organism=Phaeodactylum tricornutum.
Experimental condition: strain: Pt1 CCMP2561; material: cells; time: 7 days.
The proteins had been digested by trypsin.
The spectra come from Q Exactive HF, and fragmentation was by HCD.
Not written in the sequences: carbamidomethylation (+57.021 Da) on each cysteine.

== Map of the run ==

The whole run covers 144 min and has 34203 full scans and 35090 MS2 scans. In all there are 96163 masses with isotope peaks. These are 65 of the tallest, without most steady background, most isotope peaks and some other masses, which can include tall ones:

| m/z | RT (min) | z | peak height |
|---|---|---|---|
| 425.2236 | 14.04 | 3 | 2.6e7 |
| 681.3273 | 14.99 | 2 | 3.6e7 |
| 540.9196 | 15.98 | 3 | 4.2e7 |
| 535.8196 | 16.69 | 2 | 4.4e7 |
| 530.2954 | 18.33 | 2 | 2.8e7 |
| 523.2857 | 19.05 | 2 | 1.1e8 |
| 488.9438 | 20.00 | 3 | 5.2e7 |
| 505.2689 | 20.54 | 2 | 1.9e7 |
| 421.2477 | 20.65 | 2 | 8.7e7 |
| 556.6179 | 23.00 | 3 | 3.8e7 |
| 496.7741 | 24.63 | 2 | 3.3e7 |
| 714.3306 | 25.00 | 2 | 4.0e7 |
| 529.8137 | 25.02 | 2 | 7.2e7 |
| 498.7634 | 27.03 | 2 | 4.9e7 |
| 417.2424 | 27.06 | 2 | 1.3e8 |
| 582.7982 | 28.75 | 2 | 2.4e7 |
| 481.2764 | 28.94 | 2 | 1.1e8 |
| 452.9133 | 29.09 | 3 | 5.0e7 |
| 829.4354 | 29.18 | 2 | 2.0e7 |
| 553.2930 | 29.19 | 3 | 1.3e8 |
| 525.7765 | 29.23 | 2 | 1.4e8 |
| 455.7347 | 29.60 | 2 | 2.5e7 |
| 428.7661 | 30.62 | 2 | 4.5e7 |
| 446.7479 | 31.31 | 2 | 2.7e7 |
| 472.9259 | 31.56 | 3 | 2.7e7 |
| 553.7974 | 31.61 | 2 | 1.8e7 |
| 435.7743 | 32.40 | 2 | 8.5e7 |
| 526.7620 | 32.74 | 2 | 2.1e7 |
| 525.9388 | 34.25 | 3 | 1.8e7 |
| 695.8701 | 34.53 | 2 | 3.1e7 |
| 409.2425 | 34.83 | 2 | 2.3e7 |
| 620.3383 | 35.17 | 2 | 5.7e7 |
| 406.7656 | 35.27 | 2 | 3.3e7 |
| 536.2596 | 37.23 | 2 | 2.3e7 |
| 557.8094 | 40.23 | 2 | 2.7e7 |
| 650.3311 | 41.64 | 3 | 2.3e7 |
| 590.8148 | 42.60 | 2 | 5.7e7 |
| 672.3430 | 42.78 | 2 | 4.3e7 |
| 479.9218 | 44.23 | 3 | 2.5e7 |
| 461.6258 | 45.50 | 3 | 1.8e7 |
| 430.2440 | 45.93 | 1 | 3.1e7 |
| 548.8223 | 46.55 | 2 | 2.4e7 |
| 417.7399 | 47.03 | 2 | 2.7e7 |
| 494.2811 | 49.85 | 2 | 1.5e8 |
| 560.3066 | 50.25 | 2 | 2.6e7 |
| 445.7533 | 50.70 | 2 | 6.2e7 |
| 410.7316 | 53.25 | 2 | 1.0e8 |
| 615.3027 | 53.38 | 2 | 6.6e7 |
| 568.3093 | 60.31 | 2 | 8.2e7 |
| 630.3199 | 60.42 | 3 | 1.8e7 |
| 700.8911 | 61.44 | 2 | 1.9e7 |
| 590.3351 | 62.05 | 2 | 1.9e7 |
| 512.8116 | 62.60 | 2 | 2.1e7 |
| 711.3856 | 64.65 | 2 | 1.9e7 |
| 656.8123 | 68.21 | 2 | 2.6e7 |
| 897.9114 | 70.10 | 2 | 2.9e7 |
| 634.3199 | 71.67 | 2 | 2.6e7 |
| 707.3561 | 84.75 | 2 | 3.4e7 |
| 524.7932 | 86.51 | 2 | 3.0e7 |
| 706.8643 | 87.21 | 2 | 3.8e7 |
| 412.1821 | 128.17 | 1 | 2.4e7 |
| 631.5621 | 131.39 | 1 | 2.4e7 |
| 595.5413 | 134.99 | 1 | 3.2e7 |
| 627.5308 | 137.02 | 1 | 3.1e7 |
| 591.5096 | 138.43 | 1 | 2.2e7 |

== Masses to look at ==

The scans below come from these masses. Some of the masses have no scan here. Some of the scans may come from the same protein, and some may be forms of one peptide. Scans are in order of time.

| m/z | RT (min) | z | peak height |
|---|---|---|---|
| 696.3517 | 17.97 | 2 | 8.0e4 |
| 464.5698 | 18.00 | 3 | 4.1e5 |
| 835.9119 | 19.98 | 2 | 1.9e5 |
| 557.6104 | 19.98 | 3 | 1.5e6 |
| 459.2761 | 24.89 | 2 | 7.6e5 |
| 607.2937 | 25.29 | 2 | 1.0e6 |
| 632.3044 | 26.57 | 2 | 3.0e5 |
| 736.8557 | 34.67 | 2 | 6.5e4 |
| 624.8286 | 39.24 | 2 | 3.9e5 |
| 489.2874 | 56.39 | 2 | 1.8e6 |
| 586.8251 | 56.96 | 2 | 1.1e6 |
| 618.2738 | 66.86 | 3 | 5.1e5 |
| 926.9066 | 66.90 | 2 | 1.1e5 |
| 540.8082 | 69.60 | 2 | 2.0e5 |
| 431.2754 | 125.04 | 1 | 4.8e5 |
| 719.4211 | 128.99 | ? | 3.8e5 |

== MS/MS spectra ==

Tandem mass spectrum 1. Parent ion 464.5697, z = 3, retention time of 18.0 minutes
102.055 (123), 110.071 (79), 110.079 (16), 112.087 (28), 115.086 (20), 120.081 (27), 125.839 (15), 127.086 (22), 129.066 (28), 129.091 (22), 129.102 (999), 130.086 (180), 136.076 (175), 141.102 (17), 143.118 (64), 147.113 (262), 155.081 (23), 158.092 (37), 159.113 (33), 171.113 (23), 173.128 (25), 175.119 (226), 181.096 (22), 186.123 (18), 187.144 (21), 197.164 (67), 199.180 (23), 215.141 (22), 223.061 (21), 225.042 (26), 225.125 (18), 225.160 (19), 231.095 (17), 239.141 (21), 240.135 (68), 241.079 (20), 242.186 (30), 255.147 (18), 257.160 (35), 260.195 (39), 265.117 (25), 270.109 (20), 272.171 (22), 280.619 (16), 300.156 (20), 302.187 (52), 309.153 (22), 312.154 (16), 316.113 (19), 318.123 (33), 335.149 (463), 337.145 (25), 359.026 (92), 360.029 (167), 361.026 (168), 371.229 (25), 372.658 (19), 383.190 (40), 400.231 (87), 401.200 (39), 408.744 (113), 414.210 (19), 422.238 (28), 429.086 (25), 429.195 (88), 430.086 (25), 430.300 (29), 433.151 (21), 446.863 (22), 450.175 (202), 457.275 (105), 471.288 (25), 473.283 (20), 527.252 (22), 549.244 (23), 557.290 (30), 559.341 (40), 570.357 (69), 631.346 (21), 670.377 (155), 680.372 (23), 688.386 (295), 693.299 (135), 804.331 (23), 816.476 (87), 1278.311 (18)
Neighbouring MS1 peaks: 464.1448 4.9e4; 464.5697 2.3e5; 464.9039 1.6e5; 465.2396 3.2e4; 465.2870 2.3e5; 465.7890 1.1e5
Sequence: KQSIIEGSVDCR
Reliability: near certain, 99%
Explained peaks:
  175.119 y1
  335.149 y2
  450.175 y3
  549.244 y4
  693.299 y6
  257.160 b2
  457.275 b4
  570.357 b5
  158.092 y1-NH3
  318.123 y2-NH3
  433.151 y3-NH3
  804.331 y7-H2O
  240.135 b2-NH3
  300.156 internal-IEG
  102.055 imm. E
  112.087 imm. R-NH3

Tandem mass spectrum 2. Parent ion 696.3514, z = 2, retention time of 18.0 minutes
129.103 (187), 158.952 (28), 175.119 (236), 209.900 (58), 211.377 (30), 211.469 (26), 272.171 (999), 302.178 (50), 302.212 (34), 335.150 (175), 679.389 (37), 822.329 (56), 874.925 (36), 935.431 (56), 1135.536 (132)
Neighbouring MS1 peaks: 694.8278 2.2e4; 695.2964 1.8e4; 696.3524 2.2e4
Sequence: KQSIIEGSVDCR
Reliability: very likely, 90%
Explained peaks:
  175.119 y1
  335.150 y2
  822.329 y7
  935.431 y8
  1135.536 y10

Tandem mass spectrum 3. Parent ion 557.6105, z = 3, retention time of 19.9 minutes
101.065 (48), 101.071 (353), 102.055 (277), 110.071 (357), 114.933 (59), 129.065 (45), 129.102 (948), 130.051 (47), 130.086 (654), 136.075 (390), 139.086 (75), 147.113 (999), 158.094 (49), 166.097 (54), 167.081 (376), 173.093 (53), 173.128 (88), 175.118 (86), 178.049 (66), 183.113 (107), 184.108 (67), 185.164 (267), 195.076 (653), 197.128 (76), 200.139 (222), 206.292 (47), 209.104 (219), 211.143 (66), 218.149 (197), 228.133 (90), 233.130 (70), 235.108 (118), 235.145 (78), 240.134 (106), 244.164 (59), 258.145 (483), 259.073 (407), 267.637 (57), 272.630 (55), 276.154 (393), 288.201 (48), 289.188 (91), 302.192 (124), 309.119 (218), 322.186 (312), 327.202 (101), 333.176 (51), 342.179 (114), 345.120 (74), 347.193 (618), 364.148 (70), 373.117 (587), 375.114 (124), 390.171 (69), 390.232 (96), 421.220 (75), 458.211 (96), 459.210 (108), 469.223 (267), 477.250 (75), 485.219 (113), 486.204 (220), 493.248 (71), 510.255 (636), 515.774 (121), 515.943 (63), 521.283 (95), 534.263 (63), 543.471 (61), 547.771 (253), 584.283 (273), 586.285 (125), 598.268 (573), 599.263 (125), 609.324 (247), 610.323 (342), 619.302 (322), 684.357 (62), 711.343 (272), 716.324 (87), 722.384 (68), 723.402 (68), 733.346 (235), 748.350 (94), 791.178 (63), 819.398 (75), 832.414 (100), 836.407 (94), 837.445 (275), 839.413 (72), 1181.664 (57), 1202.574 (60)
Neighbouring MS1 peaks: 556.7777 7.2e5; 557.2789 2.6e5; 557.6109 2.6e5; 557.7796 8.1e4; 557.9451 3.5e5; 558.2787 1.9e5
Sequence: AHIM(ox)EIQVNGGDTAAK
Reliability: near certain, 99%
Explained peaks:
  147.113 y1
  218.149 y2
  289.188 y3
  390.232 y4
  619.302 y7
  733.346 y8
  832.414 y9
  209.104 b2
  322.186 b3
  469.223 b4
  598.268 b5
  711.343 b6
  839.413 b7
  129.102 y1-H2O
  130.086 y1-NH3
  200.139 y2-H2O
  101.065 y2-NH3^2+
  716.324 y8-NH3
  534.263 b5-CH4SO
  342.179 internal-QVN
  390.171 internal-IM(ox)E
  101.071 imm. Q
  102.055 imm. E
  110.071 imm. H

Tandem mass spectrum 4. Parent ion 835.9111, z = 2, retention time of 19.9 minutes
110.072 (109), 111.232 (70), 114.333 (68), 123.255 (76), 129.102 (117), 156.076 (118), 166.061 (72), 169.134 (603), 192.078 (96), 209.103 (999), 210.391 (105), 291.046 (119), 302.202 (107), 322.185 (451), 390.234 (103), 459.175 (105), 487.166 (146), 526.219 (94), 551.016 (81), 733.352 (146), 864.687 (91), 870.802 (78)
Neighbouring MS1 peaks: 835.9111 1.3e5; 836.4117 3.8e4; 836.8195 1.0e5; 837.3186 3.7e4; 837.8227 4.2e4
The same neutral mass as scan 3, at another charge and at about the same time. Recurring here: that scan's b2, b3, y4 and y8.
Sequence: AHIM(ox)EIQVNGGDTAAK
Reliability: very likely, 90%
Explained peaks:
  390.234 y4
  733.352 y8
  209.103 b2
  322.185 b3
  129.102 y1-H2O
  110.072 imm. H

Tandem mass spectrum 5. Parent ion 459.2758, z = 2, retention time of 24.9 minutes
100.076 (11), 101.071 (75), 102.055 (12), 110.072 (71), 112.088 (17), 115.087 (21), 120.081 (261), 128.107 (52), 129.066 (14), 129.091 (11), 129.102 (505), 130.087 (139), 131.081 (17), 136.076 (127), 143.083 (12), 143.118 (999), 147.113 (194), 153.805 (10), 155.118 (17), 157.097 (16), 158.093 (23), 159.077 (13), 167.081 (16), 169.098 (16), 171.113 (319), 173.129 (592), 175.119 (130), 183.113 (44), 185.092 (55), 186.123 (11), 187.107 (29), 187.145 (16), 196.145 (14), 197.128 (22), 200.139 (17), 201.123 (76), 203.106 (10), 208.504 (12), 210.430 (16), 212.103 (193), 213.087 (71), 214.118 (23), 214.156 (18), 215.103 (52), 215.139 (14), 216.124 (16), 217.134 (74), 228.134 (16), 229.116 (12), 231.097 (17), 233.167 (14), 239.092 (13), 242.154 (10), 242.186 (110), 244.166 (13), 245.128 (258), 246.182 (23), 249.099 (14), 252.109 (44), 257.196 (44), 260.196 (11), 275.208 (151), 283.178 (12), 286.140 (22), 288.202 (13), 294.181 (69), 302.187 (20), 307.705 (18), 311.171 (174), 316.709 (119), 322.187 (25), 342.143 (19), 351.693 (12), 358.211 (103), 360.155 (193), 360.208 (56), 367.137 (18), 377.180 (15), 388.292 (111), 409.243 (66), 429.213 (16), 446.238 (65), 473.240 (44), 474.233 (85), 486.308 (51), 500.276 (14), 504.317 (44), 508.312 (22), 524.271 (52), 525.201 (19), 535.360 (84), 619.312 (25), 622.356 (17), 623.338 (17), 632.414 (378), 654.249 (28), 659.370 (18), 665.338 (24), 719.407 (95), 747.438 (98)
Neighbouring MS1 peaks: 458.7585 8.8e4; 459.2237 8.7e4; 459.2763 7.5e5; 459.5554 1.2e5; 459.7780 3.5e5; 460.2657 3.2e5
Sequence: AVDPFLKK
Reliability: near certain, 99%
Explained peaks:
  147.113 y1
  275.208 y2
  388.292 y3
  535.360 y4
  632.414 y5
  316.709 y5^2+
  747.438 y6
  171.113 b2
  286.140 b3
  129.102 y1-H2O
  130.087 y1-NH3
  257.196 y2-H2O
  143.118 a2
  358.211 internal-PFL
  360.155 internal-DPF
  473.240 internal-DPFL
  486.308 internal-PFLK
  120.081 imm. F

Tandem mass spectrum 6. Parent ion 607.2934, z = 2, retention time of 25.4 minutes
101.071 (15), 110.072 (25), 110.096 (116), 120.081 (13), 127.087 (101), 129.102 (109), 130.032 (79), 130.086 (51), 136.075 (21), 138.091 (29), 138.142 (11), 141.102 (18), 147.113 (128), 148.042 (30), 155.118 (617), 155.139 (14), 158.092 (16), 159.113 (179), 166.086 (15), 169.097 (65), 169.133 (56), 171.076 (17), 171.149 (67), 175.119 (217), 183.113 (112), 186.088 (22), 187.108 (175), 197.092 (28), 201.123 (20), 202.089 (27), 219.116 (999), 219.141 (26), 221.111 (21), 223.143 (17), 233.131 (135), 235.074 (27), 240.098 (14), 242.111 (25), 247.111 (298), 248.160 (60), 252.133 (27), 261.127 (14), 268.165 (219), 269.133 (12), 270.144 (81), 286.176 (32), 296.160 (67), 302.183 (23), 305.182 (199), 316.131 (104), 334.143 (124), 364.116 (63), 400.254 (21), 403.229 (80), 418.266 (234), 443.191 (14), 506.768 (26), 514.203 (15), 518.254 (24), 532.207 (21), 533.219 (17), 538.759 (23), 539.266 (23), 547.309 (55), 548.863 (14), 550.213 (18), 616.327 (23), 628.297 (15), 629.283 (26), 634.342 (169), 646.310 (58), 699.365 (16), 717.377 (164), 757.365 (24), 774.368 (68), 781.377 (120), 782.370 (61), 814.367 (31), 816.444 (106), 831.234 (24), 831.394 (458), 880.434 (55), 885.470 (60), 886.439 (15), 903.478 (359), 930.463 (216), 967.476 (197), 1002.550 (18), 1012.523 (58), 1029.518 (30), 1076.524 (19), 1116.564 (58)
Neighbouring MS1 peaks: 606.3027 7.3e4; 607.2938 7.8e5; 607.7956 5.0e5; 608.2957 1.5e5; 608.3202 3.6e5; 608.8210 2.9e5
Sequence: M(ox)VSVM(ox)SELGTK
Reliability: near certain, 99%
Explained peaks:
  147.113 y1
  248.160 y2
  305.182 y3
  418.266 y4
  547.309 y5
  634.342 y6
  781.377 y7
  967.476 y9
  247.111 b2
  334.143 b3
  129.102 y1-H2O
  130.086 y1-NH3
  400.254 y4-H2O
  616.327 y6-H2O
  717.377 y7-CH4SO
  816.444 y8-CH4SO
  903.478 y9-CH4SO
  1002.550 y10-CH4SO
  183.113 b2-CH4SO
  270.144 b3-CH4SO
  316.131 b3-H2O
  219.116 a2
  268.165 internal-VSV-H2O
  286.176 internal-VSV
  364.116 internal-M(ox)SE

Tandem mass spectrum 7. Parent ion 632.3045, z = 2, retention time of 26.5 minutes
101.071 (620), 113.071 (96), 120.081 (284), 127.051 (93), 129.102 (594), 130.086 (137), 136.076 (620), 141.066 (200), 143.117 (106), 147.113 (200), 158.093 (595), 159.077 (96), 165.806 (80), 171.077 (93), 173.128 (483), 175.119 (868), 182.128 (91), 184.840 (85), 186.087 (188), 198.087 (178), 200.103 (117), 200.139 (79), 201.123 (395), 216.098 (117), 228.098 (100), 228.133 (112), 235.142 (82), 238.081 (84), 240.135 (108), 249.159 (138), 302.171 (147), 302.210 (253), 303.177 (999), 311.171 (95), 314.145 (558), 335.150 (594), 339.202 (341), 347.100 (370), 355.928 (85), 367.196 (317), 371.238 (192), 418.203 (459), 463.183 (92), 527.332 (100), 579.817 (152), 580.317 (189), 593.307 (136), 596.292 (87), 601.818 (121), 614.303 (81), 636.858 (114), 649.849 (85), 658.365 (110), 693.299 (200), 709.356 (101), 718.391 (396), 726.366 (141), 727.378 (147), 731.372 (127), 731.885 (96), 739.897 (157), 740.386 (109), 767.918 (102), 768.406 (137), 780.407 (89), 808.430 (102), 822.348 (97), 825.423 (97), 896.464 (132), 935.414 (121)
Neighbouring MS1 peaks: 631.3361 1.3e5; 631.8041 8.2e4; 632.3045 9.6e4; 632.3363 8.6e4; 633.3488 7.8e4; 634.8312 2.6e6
Compared with scan 1, the neutral mass is about 128.09 Da lighter. Recurring here: that scan's y1, y2 and y6.
Sequence: QSIIEGSVDCR
Reliability: near certain, 99%
Explained peaks:
  175.119 y1
  335.150 y2
  693.299 y6
  822.348 y7
  216.098 b2
  158.093 y1-NH3
  198.087 b2-H2O
  311.171 b3-H2O
  101.071 a1

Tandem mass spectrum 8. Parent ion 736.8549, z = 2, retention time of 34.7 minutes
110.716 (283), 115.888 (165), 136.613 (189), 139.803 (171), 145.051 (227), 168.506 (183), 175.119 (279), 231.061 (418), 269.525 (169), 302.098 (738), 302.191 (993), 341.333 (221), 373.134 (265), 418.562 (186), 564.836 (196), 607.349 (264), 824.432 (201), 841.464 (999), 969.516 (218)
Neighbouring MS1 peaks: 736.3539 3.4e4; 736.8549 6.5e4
Sequence: DDAAEQPHLTAFR as its M+2 isotope
Reliability: near certain, 99%
Explained peaks:
  175.119 y1
  607.349 y5
  841.464 y7
  969.516 y8
  231.061 b2
  302.098 b3
  373.134 b4
  824.432 y7-NH3

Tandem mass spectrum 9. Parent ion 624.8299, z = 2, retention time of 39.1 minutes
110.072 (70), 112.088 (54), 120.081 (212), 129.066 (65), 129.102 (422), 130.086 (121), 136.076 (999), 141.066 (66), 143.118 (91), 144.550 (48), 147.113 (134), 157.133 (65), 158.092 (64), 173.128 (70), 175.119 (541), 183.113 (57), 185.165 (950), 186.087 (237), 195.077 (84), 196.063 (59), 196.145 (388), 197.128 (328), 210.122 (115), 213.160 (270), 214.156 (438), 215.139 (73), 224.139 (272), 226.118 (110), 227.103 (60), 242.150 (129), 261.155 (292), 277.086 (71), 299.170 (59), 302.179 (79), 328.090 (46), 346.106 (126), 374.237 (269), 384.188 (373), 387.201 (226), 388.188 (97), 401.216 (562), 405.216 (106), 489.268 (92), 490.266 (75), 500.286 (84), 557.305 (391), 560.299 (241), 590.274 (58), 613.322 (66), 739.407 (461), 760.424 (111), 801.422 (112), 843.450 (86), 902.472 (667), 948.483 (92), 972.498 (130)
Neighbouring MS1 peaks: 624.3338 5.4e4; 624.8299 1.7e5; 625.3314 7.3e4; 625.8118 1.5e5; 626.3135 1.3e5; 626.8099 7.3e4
Sequence: VIEM(ox)SLADLNK
Reliability: near certain, 99%
Explained peaks:
  147.113 y1
  261.155 y2
  374.237 y3
  489.268 y4
  560.299 y5
  760.424 y7
  213.160 b2
  129.102 y1-H2O
  130.086 y1-NH3
  972.498 y9-CH4SO
  185.165 a2

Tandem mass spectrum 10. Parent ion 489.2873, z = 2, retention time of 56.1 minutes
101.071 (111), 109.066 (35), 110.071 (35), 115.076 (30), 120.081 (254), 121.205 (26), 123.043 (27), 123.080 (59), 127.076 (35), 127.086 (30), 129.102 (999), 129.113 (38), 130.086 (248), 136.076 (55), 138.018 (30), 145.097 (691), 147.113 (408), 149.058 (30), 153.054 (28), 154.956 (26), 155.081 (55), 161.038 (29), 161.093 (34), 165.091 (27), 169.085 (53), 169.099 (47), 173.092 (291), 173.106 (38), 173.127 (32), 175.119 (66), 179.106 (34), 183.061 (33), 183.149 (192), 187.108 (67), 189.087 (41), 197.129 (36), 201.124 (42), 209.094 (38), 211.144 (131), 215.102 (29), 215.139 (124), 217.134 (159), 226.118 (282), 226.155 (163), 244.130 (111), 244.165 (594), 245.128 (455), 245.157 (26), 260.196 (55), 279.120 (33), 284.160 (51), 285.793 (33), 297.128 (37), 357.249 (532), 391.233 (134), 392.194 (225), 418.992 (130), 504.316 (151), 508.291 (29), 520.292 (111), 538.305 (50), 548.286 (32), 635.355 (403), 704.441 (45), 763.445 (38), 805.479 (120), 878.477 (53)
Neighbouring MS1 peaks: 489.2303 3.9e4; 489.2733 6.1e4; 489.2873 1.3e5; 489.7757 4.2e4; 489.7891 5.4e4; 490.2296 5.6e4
Sequence: TATSIFPIK
Reliability: near certain, 99%
Explained peaks:
  147.113 y1
  260.196 y2
  357.249 y3
  504.316 y4
  704.441 y6
  805.479 y7
  173.092 b2
  129.102 y1-H2O
  130.086 y1-NH3
  155.081 b2-H2O
  145.097 a2
  120.081 imm. F

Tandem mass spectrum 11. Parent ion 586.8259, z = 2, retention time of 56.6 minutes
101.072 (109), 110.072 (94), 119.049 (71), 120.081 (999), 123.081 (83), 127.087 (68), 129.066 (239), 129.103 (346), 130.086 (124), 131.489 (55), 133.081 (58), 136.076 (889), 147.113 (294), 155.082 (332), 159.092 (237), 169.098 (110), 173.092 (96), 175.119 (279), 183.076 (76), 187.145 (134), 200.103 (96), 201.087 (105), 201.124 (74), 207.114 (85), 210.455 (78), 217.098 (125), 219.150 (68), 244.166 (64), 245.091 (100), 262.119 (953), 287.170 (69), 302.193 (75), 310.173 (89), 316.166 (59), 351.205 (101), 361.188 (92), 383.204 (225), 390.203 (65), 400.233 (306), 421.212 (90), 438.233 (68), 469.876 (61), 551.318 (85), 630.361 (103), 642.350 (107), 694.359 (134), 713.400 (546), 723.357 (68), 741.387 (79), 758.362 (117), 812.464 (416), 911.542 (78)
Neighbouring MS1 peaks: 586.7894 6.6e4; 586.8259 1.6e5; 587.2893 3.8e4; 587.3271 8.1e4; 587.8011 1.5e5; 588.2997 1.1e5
Sequence: FNVVALEPQR
Reliability: near certain, 99%
Explained peaks:
  175.119 y1
  400.233 y3
  642.350 y5
  713.400 y6
  812.464 y7
  911.542 y8
  262.119 b2
  361.188 b3
  383.204 y3-NH3
  245.091 b2-NH3
  101.072 imm. Q
  120.081 imm. F

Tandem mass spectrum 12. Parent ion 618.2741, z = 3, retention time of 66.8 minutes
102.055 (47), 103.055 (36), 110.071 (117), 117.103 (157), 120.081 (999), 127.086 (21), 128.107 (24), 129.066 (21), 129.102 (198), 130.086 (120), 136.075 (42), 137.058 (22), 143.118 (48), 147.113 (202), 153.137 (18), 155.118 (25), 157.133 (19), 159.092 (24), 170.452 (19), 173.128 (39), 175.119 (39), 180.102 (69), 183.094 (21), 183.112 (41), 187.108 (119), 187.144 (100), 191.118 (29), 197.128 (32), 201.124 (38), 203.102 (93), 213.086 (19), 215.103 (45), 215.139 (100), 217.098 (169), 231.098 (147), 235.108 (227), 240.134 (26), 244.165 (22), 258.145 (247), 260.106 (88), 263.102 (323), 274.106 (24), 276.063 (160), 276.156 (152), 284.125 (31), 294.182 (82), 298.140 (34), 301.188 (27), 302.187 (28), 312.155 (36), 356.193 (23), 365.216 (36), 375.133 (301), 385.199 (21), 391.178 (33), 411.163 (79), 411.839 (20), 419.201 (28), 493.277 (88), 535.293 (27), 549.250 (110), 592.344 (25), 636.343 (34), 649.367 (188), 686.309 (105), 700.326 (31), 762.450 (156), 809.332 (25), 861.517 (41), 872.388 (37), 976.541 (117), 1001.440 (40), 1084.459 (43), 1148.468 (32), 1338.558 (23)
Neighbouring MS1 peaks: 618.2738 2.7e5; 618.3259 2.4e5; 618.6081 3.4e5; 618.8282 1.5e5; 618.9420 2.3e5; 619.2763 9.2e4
Sequence: FDVTELM(ox)EWHSADEK
Reliability: near certain, 99%
Explained peaks:
  147.113 y1
  276.156 y2
  391.178 y3
  549.250 y5
  686.309 y6
  872.388 y7
  1001.440 y8
  1148.468 y9
  263.102 b2
  129.102 y1-H2O
  130.086 y1-NH3
  258.145 y2-H2O
  235.108 a2
  173.128 internal-VT-CO
  183.112 internal-VT-H2O
  187.108 internal-DV-CO
  201.124 internal-VT
  203.102 internal-TE-CO
  213.086 internal-TE-H2O
  215.103 internal-DV
  231.098 internal-TE
  411.163 internal-HSAD
  102.055 imm. E
  110.071 imm. H
  120.081 imm. F
  159.092 imm. W

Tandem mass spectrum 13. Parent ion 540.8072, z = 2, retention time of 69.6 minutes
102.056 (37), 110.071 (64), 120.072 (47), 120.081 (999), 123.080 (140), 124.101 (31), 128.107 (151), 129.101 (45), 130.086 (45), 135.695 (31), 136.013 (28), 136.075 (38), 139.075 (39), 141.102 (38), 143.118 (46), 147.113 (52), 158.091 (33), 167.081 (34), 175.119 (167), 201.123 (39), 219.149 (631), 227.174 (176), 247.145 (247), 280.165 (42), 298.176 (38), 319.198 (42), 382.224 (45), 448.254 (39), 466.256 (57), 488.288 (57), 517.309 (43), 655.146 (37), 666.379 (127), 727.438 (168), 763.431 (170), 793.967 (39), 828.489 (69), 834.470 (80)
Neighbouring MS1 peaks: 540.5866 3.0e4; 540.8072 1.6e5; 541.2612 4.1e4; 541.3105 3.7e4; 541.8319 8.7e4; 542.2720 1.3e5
Sequence: FVAPSLFATK
Reliability: near certain, 99%
Explained peaks:
  147.113 y1
  319.198 y3
  666.379 y6
  763.431 y7
  382.224 y7^2+
  834.470 y8
  247.145 b2
  129.101 y1-H2O
  130.086 y1-NH3
  448.254 y4-H2O
  219.149 a2
  201.123 internal-SL
  280.165 internal-PSL-H2O
  298.176 internal-PSL
  120.081 imm. F

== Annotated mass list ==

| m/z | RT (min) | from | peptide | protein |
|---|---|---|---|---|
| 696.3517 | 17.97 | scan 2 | KQSIIEGSVDCR | Small ribosomal subunit protein eS1 (B7FPM3) |
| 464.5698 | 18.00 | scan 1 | KQSIIEGSVDCR | Small ribosomal subunit protein eS1 (B7FPM3) |
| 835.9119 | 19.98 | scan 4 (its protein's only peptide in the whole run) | AHIM(ox)EIQVNGGDTAAK | 60S ribosomal protein L3 (B5Y405) (rests on one peptide) |
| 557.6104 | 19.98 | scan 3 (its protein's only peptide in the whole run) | AHIM(ox)EIQVNGGDTAAK | 60S ribosomal protein L3 (B5Y405) (rests on one peptide) |
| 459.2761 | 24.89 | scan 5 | AVDPFLKK | Small ribosomal subunit protein eS1 (B7FPM3) |
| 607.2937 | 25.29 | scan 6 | M(ox)VSVM(ox)SELGTK | Small ribosomal subunit protein eS1 (B7FPM3) |
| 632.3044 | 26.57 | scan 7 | QSIIEGSVDCR | Small ribosomal subunit protein eS1 (B7FPM3) |
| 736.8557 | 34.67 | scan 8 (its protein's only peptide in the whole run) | DDAAEQPHLTAFR as its M+2 isotope | 60S ribosomal protein L3 (B5Y405) (rests on one peptide) |
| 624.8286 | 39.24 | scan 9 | VIEM(ox)SLADLNK | Small ribosomal subunit protein eS1 (B7FPM3) |
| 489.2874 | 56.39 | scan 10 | TATSIFPIK | Small ribosomal subunit protein eS1 (B7FPM3) |
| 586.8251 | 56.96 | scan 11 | FNVVALEPQR | Small ribosomal subunit protein uS17 N-terminal domain-containing protein (B7G2U6) |
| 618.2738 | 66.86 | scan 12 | FDVTELM(ox)EWHSADEK | Small ribosomal subunit protein eS1 (B7FPM3) |
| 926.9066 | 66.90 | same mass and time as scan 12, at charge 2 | FDVTELM(ox)EWHSADEK | Small ribosomal subunit protein eS1 (B7FPM3) |
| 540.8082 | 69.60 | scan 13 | FVAPSLFATK | Small ribosomal subunit protein eS1 (B7FPM3) |
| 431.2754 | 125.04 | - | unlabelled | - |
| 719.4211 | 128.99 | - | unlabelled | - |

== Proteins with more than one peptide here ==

- Scans 1, 2, 5, 6, 7, 9, 10, 12 and 13: 8 peptides of Small ribosomal subunit protein eS1 (PHATRDRAFT_17545, B7FPM3). These scans cover residues 20-27, 32-41, 65-75, 117-128, 168-178, 200-208 and 223-237 of its 261 residues.
- Scans 3, 4 and 8: 2 peptides of 60S ribosomal protein L3 (PHATR_13361, B5Y405). These scans cover residues 34-46 and 176-191 of its 389 residues.